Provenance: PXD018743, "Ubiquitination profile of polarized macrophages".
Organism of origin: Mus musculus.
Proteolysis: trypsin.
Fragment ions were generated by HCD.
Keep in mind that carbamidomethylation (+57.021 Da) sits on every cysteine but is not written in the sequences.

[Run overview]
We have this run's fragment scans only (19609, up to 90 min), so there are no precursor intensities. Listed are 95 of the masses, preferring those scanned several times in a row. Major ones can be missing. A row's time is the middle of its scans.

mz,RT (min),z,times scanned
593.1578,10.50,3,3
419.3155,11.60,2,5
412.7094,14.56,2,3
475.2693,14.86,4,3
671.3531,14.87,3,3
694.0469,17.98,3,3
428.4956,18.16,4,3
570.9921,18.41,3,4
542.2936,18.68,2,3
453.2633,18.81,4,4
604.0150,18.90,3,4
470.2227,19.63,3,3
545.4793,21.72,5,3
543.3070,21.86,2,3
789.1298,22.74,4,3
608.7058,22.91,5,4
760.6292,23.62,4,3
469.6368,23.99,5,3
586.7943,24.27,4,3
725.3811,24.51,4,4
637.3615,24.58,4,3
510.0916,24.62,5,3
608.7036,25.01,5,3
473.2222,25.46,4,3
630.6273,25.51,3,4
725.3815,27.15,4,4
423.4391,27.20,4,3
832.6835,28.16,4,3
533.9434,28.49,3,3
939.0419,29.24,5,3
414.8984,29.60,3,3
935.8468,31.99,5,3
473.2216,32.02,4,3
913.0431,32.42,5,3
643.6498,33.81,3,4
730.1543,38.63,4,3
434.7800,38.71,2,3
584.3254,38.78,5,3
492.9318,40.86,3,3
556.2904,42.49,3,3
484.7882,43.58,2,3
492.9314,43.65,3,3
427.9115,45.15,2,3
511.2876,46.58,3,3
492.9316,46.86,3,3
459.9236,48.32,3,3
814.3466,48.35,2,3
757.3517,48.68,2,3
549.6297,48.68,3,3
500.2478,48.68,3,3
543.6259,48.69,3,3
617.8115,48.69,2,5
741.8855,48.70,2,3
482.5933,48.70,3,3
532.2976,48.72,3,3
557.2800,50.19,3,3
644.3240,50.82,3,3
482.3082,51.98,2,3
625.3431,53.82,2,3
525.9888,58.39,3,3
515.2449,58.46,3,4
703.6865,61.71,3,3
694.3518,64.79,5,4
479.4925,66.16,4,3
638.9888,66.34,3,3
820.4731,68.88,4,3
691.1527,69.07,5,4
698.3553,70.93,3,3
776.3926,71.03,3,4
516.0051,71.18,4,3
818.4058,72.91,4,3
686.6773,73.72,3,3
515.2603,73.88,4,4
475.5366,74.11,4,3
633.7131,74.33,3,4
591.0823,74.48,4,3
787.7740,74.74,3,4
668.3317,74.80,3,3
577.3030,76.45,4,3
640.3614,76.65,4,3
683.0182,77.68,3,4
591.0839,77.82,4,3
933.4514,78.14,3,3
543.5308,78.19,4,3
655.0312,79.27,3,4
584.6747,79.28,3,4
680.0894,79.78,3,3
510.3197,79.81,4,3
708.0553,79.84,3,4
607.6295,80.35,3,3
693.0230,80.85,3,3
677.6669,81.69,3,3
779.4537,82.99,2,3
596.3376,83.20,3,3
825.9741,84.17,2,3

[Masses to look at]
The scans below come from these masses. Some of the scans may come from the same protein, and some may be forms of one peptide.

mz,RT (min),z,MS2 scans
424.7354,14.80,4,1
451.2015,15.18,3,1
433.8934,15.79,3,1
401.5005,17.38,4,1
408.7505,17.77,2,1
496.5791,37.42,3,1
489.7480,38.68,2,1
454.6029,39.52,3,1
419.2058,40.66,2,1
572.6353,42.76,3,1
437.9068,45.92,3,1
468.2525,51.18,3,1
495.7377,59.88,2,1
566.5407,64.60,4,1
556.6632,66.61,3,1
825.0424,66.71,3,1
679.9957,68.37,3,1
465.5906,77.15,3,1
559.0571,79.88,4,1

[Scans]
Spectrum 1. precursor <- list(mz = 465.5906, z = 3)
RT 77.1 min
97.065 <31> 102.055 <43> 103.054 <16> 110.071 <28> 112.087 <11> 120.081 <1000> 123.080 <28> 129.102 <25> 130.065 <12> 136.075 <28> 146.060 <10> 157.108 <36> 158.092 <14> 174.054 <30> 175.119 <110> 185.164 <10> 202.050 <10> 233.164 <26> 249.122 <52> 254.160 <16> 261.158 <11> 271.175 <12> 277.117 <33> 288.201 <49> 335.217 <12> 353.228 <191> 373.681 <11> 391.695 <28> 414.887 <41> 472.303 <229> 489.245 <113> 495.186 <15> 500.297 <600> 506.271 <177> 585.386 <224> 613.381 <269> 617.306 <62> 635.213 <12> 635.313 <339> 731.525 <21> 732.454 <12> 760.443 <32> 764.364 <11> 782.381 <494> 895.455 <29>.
What each peak is: no assignments
ID: none found

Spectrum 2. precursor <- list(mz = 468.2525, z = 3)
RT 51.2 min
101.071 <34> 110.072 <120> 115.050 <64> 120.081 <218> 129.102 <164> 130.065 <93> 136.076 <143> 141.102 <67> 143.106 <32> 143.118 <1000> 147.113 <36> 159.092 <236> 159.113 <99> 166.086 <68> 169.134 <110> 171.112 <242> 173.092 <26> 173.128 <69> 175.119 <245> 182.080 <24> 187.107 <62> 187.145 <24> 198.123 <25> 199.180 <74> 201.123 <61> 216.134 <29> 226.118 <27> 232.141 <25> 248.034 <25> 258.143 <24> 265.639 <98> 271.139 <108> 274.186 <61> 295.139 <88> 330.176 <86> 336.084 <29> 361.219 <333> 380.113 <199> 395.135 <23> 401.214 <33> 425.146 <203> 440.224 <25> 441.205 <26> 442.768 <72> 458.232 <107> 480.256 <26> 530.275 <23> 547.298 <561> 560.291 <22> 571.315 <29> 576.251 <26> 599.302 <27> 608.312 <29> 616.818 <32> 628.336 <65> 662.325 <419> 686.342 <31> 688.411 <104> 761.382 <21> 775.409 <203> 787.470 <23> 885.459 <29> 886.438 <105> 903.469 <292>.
What each peak is: 175.119: y1, 274.186: y2, 361.219: y3, 547.298: y4, 662.325: y5, 775.409: y6, 903.469: y7, 616.818: y9²⁺, 171.112: b2, 258.143: b3, 628.336: b5, 530.275: y4-NH3, 265.639: y4-NH3²⁺, 885.459: y7-H2O, 886.438: y7-NH3, 608.312: y9-NH3²⁺, 143.118: a2, 159.113: internal SV-CO, 173.128: internal LS-CO, 187.107: internal SV, 201.123: internal LS, 330.176: internal SK(+114.04), 440.224: internal SK(+114.04)Q-H2O, 458.232: internal SK(+114.04)Q, 571.315: internal LSK(+114.04)Q, 101.071: Imm-Q, 159.092: Imm-W
ID: GLSK(+114.04)QLDWSVR
Reliability: 99%

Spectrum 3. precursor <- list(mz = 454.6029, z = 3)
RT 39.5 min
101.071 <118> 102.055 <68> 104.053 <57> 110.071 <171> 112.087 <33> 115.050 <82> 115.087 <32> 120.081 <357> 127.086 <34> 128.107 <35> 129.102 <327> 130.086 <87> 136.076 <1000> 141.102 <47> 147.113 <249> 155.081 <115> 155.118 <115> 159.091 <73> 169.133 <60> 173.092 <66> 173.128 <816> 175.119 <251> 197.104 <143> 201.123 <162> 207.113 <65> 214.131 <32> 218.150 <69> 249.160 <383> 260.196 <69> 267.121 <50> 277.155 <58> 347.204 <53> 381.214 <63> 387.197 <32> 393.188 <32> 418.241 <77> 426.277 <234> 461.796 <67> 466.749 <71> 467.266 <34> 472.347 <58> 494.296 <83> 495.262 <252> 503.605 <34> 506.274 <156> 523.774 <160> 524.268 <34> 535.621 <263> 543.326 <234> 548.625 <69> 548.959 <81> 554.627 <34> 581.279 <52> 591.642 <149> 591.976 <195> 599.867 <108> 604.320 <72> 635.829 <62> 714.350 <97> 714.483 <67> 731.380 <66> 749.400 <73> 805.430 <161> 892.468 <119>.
What each peak is: 147.113: y1, 260.196: y2, 472.347: y4, 714.483: y5, 426.277: y6²⁺, 461.796: y7²⁺, 543.326: y8²⁺, 599.867: y9²⁺, 277.155: b2, 495.262: b7²⁺, 129.102: y1-H2O, 130.086: y1-NH3, 249.160: a2, 110.071: Imm-H, 136.076: Imm-Y
ID: YIYAHK(+114.04)VLLK
Reliability: 99%

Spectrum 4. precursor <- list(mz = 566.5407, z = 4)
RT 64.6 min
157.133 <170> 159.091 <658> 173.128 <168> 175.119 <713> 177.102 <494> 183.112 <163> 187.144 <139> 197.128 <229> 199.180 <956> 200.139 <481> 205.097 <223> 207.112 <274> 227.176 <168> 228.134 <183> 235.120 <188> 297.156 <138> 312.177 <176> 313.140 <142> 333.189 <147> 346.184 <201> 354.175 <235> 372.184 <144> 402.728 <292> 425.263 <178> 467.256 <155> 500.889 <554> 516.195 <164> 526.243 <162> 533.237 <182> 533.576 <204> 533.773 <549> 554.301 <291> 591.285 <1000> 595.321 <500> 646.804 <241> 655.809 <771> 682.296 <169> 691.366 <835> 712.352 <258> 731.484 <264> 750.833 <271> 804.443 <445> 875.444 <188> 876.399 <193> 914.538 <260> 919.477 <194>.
What each peak is: 175.119: y1, 312.177: y2, 425.263: y3, 554.301: y4, 691.366: y5, 346.184: y5²⁺, 804.443: y6, 402.728: y6²⁺, 919.477: y7, 533.773: y8²⁺, 591.285: y9²⁺, 655.809: y10²⁺, 712.352: y11²⁺, 372.184: b2, 646.804: y10-H2O²⁺, 354.175: b2-H2O, 467.256: b3-H2O, 595.321: b4-H2O, 200.139: internal LN-CO, 228.134: internal LN
ID: EK(+114.04)LQLNLEDFDIHELHR
Reliability: 99%

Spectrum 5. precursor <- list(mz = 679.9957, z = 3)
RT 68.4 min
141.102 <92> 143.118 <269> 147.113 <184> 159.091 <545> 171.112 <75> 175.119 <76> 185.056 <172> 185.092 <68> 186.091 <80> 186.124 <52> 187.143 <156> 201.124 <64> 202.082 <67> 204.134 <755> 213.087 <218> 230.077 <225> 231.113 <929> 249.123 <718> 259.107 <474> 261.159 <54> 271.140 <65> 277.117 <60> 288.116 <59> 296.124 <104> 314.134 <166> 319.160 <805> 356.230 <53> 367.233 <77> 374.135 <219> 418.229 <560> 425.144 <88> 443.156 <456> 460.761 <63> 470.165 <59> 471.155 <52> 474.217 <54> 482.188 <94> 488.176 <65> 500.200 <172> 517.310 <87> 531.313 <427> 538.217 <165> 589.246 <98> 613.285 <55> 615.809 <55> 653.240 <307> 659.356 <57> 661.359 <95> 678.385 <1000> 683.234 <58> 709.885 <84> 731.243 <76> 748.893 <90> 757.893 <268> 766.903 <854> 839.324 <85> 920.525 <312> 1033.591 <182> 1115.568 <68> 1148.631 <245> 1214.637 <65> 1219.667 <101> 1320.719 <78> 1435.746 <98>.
What each peak is: 147.113: y1, 204.134: y2, 319.160: y3, 418.229: y4, 531.313: y5, 678.385: y6, 920.525: y7, 460.761: y7²⁺, 1033.591: y8, 517.310: y8²⁺, 1148.631: y9, 1219.667: y10, 1320.719: y11, 1435.746: y12, 766.903: y13²⁺, 277.117: b2, 186.124: y2-H2O, 661.359: y6-NH3, 757.893: y13-H2O²⁺, 259.107: b2-H2O, 374.135: b3-H2O, 488.176: b4-H2O, 249.123: a2, 185.092: internal PD-CO, 202.082: internal DN-CO, 213.087: internal PD, 230.077: internal DN, 261.159: internal FL, 288.116: internal DTA, 296.124: internal PDT-H2O, 314.134: internal PDT, 356.230: internal LK(+114.04), 500.200: internal PDTAD, 613.285: internal PDTADL
ID: EFDNPDTADLK(+114.04)FLVDGK
Reliability: 99%

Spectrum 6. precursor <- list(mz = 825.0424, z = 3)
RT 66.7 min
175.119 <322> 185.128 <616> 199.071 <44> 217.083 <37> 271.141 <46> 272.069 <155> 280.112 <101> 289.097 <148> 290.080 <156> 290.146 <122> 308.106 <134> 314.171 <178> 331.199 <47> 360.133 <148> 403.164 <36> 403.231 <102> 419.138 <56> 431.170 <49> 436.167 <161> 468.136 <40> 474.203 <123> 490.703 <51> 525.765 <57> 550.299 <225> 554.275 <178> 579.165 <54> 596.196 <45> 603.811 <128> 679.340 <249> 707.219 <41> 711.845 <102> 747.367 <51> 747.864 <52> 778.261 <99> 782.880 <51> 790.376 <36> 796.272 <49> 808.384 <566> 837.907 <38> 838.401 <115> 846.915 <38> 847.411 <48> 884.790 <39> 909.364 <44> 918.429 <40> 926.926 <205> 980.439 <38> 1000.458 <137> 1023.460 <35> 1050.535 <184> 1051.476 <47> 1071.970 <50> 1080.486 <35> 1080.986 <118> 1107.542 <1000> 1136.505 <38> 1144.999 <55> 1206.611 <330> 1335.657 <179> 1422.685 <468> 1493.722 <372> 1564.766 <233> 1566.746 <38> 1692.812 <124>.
What each peak is: 175.119: y1, 290.146: y2, 403.231: y3, 550.299: y4, 679.340: y5, 808.384: y6, 525.765: y7²⁺, 1107.542: y8, 554.275: y8²⁺, 1206.611: y9, 603.811: y9²⁺, 1335.657: y10, 1422.685: y11, 711.845: y11²⁺, 1493.722: y12, 747.367: y12²⁺, 1564.766: y13, 782.880: y13²⁺, 1692.812: y14, 846.915: y14²⁺, 926.926: y15²⁺, 1000.458: y16²⁺, 1080.486: y17²⁺, 1144.999: y18²⁺, 185.128: b2, 314.171: b3, 474.203: b4, 909.364: b7, 790.376: y6-H2O, 837.907: y14-H2O²⁺, 838.401: y14-NH3²⁺, 1071.970: y17-NH3²⁺, 199.071: internal SE-H2O, 217.083: internal SE, 271.141: internal QAA, 272.069: internal EC-H2O, 280.112: internal CF-CO, 289.097: internal CQ, 290.080: internal EC, 308.106: internal CF, 360.133: internal CQA, 403.164: internal LEC, 431.170: internal CQAA, 436.167: internal FCQ, 468.136: internal CFC, 596.196: internal CFCQ, 747.864: y12²⁺ isotope, 847.411: y14²⁺ isotope
ID: ALECFCQAASEVGK(+114.04)EEFLDR
Reliability: 99%

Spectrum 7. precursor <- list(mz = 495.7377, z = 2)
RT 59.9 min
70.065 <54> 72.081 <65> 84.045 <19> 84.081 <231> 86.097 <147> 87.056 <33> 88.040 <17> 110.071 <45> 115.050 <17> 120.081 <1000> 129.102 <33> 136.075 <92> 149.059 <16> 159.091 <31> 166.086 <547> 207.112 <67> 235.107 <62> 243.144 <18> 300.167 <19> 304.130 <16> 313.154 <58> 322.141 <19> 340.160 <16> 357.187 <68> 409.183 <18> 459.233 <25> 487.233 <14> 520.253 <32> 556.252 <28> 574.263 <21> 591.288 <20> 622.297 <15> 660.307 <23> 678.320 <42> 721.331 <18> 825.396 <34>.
What each peak is: 166.086: y1, 313.154: y2, 678.320: b5, 825.396: b6, 660.307: b5-H2O, 487.233: precursor-NH3²⁺, 300.167: internal GK(+114.04), 84.045: Imm-Q-NH3, 120.081: Imm-F, 136.075: Imm-Y
ID: QYSGK(+114.04)FF
Reliability: 70%

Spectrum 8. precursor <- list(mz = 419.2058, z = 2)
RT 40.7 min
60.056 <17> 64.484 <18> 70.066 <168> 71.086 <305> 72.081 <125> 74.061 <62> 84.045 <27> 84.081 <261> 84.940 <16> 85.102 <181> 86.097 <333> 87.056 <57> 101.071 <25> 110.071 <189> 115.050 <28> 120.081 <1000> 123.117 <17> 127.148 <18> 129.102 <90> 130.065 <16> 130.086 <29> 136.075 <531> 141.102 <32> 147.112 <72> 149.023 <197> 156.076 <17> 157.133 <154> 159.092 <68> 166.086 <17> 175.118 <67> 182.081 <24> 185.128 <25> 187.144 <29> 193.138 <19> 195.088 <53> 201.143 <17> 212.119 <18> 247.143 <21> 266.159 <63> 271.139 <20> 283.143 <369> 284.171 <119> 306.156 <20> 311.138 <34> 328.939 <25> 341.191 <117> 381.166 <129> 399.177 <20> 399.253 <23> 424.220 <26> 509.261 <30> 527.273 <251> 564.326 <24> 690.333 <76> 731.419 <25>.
What each peak is: no assignments
ID: unknown

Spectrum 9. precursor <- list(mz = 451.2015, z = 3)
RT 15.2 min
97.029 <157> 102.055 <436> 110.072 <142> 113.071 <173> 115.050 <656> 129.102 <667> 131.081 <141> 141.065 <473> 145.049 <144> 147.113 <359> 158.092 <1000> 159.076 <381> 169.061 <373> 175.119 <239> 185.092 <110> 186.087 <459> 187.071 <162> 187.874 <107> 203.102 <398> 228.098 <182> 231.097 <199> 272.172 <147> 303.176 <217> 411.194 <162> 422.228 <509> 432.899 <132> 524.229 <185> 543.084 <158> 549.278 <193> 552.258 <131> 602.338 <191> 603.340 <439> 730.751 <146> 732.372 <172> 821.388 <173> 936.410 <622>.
What each peak is: 147.113: y1, 549.278: y3, 821.388: y6, 411.194: y6²⁺, 936.410: y7, 186.087: b2, 129.102: y1-H2O, 524.229: y8-H2O²⁺, 169.061: b2-NH3, 158.092: a2, 102.055: Imm-E
ID: NATEDGTNCK(+114.04)K
Reliability: 85%

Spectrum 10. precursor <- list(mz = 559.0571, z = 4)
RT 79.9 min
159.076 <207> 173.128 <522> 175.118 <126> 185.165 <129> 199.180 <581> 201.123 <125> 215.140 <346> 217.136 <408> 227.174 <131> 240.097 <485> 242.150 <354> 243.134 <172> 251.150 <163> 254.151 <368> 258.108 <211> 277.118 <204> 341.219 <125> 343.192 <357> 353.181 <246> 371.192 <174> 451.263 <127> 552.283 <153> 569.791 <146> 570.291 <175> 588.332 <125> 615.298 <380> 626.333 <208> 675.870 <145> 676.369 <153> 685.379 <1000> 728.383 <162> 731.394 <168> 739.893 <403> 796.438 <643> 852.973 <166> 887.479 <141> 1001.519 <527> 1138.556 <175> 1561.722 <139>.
What each peak is: 175.118: y1, 451.263: y3, 588.332: y4, 685.379: y5, 343.192: y5²⁺, 887.479: y7, 1001.519: y8, 1138.556: y9, 569.791: y9²⁺, 626.333: y10²⁺, 675.870: y11²⁺, 739.893: y12²⁺, 796.438: y13²⁺, 852.973: y14²⁺, 159.076: b2, 731.394: y12-NH3²⁺, 254.151: b3-H2O, 173.128: internal SL-CO, 199.180: internal LL-CO, 201.123: internal SL, 215.140: internal LE-CO, 227.174: internal LL, 240.097: internal EQ-H2O, 242.150: internal QL, 243.134: internal LE, 251.150: internal LH, 258.108: internal EQ, 341.219: internal LQV, 353.181: internal LEQ-H2O, 371.192: internal LEQ, 570.291: y9²⁺ isotope, 676.369: y11²⁺ isotope
ID: ASLEQLLQVLHNTTPHYIR
Reliability: 99%

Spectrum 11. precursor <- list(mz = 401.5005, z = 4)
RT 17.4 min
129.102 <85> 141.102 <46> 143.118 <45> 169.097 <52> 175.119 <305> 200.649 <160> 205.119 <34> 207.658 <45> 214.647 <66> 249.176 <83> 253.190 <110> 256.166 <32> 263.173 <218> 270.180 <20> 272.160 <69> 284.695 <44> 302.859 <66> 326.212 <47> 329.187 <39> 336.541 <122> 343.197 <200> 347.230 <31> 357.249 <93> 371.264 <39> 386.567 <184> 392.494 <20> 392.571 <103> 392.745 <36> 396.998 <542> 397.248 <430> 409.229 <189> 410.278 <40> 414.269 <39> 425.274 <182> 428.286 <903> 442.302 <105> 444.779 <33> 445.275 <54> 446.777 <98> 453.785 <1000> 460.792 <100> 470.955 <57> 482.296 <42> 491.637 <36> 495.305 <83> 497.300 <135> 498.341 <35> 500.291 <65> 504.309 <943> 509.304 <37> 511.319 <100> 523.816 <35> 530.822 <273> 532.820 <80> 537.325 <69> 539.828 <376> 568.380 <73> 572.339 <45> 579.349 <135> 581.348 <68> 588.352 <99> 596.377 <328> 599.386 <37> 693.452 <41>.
What each peak is: no assignments
ID: not identified

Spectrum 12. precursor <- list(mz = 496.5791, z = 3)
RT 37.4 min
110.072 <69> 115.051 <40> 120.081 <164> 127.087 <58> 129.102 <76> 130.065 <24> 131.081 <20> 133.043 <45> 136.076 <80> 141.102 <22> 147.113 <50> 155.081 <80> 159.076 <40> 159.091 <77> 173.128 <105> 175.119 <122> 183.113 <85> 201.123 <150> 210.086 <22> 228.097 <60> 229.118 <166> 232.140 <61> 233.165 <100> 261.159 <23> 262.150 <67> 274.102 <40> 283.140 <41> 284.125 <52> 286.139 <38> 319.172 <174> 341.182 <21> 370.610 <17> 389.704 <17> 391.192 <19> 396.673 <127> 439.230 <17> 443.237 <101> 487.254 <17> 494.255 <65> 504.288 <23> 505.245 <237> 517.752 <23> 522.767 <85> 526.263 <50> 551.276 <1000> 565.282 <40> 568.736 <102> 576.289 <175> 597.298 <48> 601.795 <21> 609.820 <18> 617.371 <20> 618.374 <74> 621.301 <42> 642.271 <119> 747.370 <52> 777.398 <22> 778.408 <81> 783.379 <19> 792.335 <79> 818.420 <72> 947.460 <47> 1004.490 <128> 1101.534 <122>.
What each peak is: 175.119: y1, 262.150: y2, 319.172: y3, 505.245: y4, 576.289: y5, 818.420: y6, 947.460: y7, 1004.490: y8, 1101.534: y9, 551.276: y9²⁺, 601.795: y10²⁺, 229.118: b2, 286.139: b3, 621.301: y11-H2O²⁺, 201.123: a2, 127.087: internal PG-CO, 131.081: internal GT-CO, 155.081: internal PG, 159.076: internal GT, 274.102: internal DGT, 284.125: internal PGE, 526.263: internal PGEK(+114.04), 597.298: internal PGEK(+114.04)A, 783.379: internal PGEK(+114.04)AW, 159.091: Imm-W
ID: LDGTPGEK(+114.04)AWGSR
Reliability: 99%

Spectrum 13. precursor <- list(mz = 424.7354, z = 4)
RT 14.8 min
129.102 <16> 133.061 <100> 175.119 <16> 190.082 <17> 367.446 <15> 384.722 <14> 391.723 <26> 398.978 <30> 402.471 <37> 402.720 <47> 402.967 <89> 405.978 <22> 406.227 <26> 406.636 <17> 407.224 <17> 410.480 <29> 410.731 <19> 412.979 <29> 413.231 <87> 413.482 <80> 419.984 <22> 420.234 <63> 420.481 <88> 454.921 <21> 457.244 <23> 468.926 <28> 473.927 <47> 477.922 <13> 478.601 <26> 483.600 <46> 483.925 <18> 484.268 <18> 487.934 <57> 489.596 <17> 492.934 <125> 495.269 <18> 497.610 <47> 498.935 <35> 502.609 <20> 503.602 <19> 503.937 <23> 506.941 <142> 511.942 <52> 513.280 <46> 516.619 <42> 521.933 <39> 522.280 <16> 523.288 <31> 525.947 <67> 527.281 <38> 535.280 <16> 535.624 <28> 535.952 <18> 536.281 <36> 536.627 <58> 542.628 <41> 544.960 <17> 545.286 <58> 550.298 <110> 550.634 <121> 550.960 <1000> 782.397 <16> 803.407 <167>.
What each peak is: no assignments
ID: not identified

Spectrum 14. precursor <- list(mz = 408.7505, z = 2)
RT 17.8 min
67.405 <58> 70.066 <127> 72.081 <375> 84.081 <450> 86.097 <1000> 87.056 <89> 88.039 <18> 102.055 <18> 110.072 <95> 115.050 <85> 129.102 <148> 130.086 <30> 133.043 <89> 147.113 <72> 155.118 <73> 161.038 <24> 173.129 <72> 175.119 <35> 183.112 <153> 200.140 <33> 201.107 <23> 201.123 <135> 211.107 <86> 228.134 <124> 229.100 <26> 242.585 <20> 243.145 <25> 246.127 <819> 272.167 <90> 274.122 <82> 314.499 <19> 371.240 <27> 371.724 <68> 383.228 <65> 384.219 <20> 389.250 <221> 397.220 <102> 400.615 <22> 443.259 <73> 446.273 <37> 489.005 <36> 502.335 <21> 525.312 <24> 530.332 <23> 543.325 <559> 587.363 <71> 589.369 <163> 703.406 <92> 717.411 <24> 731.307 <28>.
What each peak is: no assignments
ID: unknown

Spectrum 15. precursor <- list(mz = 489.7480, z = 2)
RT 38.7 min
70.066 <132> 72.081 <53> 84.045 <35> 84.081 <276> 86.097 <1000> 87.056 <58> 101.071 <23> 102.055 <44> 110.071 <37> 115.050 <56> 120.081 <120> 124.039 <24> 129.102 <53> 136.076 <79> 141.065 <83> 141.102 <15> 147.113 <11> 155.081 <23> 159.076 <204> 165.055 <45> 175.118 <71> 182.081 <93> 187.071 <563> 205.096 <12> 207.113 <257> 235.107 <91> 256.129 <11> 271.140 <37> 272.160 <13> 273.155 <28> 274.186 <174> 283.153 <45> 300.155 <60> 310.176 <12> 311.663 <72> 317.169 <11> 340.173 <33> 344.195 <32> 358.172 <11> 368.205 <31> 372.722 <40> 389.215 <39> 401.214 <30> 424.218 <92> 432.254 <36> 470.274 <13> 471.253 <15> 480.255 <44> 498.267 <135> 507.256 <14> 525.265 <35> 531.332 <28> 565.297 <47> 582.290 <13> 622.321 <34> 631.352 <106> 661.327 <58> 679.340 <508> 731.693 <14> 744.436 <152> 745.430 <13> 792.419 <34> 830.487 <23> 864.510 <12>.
What each peak is: no assignments
ID: no peptide assigned

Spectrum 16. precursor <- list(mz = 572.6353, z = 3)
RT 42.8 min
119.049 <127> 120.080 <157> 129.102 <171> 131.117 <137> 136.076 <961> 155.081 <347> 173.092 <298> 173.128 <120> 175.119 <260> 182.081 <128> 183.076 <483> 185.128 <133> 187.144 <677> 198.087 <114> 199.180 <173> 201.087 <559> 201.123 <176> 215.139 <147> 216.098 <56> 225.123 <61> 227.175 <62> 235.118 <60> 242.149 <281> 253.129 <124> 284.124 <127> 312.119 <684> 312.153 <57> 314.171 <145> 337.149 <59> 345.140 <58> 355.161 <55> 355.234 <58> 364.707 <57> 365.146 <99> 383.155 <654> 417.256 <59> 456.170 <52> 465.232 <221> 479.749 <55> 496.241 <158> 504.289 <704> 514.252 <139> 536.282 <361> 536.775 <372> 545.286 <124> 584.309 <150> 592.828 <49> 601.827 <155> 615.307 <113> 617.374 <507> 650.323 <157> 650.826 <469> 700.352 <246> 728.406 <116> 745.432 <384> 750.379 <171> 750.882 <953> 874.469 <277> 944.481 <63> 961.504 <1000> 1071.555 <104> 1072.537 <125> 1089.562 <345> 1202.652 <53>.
What each peak is: 175.119: y1, 417.256: y2, 504.289: y3, 617.374: y4, 745.432: y5, 874.469: y6, 961.504: y7, 1089.562: y8, 545.286: y8²⁺, 1202.652: y9, 601.827: y9²⁺, 201.087: b2, 514.252: b5, 728.406: y5-NH3, 364.707: y5-NH3²⁺, 944.481: y7-NH3, 1071.555: y8-H2O, 1072.537: y8-NH3, 536.282: y8-H2O²⁺, 536.775: y8-NH3²⁺, 592.828: y9-H2O²⁺, 183.076: b2-H2O, 312.119: b3-H2O, 383.155: b4-H2O, 496.241: b5-H2O, 173.092: a2, 173.128: internal LS-CO, 185.128: internal AL, 198.087: internal QS-H2O, 199.180: internal LI-CO, 201.123: internal LS, 216.098: internal QS, 227.175: internal LI, 242.149: internal IQ, 314.171: internal EAL, 345.140: internal QSE, 355.234: internal LIQ
ID: EAEALIQSEQLSK(+114.04)R
Reliability: 99%

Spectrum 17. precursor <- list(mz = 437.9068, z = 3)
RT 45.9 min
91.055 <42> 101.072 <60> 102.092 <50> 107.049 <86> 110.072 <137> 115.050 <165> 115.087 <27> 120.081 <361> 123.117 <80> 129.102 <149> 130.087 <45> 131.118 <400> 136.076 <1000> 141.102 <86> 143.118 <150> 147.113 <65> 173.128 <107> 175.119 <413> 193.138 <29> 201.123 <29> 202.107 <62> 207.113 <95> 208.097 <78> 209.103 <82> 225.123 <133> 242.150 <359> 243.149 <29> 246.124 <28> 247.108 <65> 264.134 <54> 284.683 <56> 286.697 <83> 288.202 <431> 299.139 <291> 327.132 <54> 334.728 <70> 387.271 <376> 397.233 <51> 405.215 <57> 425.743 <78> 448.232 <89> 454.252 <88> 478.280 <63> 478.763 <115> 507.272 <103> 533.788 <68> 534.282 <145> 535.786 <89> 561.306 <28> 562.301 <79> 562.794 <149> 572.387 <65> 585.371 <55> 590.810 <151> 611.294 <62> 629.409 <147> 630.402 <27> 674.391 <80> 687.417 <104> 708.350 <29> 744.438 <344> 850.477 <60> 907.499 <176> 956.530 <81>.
What each peak is: 175.119: y1, 288.202: y2, 387.271: y3, 629.409: y4, 744.438: y5, 907.499: y6, 454.252: y6²⁺, 535.786: y7²⁺, 242.150: b2, 405.215: b3, 590.810: y8-H2O²⁺, 225.123: b2-NH3, 299.139: internal YY-CO, 327.132: internal YY, 101.072: Imm-Q, 136.076: Imm-Y
ID: LQYYDK(+114.04)VLR
Reliability: 99%

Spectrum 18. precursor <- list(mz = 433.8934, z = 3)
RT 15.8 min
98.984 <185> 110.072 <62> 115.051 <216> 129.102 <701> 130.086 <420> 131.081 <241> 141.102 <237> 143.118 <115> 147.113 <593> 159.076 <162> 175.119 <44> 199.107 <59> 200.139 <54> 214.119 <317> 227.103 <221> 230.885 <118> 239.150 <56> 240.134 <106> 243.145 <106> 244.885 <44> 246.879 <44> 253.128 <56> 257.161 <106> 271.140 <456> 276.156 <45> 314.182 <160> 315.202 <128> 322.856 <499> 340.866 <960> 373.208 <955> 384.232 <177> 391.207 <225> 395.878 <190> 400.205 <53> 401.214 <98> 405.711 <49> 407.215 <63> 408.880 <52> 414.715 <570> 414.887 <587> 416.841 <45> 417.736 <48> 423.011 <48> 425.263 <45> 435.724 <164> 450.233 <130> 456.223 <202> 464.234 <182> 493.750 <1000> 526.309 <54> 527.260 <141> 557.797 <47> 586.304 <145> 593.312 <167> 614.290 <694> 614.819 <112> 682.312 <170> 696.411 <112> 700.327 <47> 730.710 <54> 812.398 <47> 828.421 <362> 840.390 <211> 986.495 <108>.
What each peak is: 147.113: y1, 276.156: y2, 373.208: y3, 828.421: y7, 414.715: y7²⁺, 450.233: y8²⁺, 986.495: y9, 493.750: y9²⁺, 614.819: y10²⁺, 314.182: b2, 401.214: b3, 464.234: b8²⁺, 129.102: y1-H2O, 130.086: y1-NH3, 405.711: y7-H2O²⁺, 456.223: internal PSRD, 682.312: internal PSRDPE
ID: AK(+114.04)SAPSRDPEK
Reliability: 99%

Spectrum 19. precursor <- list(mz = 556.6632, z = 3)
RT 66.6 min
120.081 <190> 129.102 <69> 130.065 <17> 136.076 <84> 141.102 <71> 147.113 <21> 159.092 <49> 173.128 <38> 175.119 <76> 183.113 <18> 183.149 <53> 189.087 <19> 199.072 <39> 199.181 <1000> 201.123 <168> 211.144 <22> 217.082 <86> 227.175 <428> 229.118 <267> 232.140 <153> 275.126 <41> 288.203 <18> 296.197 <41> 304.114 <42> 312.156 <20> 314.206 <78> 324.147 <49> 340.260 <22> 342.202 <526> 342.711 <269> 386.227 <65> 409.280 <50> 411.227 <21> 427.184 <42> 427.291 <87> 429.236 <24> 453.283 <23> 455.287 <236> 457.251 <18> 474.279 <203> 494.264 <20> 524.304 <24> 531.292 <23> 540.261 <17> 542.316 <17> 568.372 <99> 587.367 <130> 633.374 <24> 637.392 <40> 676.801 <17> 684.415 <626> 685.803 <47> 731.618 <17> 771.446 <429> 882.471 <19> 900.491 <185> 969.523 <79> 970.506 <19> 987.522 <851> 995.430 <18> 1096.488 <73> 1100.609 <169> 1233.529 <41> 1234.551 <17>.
What each peak is: 175.119: y1, 232.140: y2, 474.279: y3, 587.367: y4, 684.415: y5, 342.711: y5²⁺, 771.446: y6, 386.227: y6²⁺, 900.491: y7, 987.522: y8, 494.264: y8²⁺, 1100.609: y9, 227.175: b2, 340.260: b3, 455.287: b4, 568.372: b5, 457.251: y3-NH3, 199.181: a2, 427.291: a4, 173.128: internal IS-CO, 183.113: internal IS-H2O, 183.149: internal PI-CO, 189.087: internal SE-CO, 199.072: internal SE-H2O, 201.123: internal IS, 211.144: internal PI, 217.082: internal SE, 229.118: internal LD, 296.197: internal LIS-H2O, 304.114: internal SES, 314.206: internal LIS, 342.202: internal ILD, 429.236: internal DLIS, 453.283: internal PIK(+114.04)
ID: IILDLISESPIK(+114.04)GR
Reliability: 99%

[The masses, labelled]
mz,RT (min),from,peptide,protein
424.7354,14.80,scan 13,unknown,-
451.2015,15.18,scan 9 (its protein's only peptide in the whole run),NATEDGTNCK(+114.04)K,Cgnl1 (rests on one peptide)
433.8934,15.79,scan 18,AK(+114.04)SAPSRDPEK,Marchf7
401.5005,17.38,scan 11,unknown,-
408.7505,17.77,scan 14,unknown,-
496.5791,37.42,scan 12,LDGTPGEK(+114.04)AWGSR,Arhgap30
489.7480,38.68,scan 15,unknown,-
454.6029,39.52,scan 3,YIYAHK(+114.04)VLLK,Rcbtb2
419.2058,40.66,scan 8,unknown,-
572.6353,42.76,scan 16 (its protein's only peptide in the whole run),EAEALIQSEQLSK(+114.04)R,Ifit1 (rests on one peptide)
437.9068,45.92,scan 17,LQYYDK(+114.04)VLR,Nup160
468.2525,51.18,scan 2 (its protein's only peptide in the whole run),GLSK(+114.04)QLDWSVR,Cers5 (rests on one peptide)
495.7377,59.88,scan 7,QYSGK(+114.04)FF (uncertain),"Hnrnpk, if the peptide is right"
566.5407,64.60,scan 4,EK(+114.04)LQLNLEDFDIHELHR,Marchf7
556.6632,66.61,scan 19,IILDLISESPIK(+114.04)GR,Hnrnpk
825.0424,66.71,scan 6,ALECFCQAASEVGK(+114.04)EEFLDR,Nup160
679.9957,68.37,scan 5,EFDNPDTADLK(+114.04)FLVDGK,Rcbtb2
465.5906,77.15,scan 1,unknown,-
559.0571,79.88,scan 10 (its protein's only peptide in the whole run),ASLEQLLQVLHNTTPHYIR,Myo19 (rests on one peptide)

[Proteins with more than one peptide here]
- Scans 3 and 5: 2 peptides of RCC1 and BTB domain-containing protein 2 (Rcbtb2, Q99LJ7). These scans cover residues 387-413 of its 551 residues.
- Scans 4 and 18: 2 peptides of E3 ubiquitin-protein ligase MARCHF7 (Marchf7, Q9WV66). These scans cover residues 522-532 and 611-627 of its 693 residues.
- Scans 6 and 17: 2 peptides of Nuclear pore complex protein Nup160 (Nup160, Q9Z0W3). These scans cover residues 892-911 and 926-934 of its 1402 residues.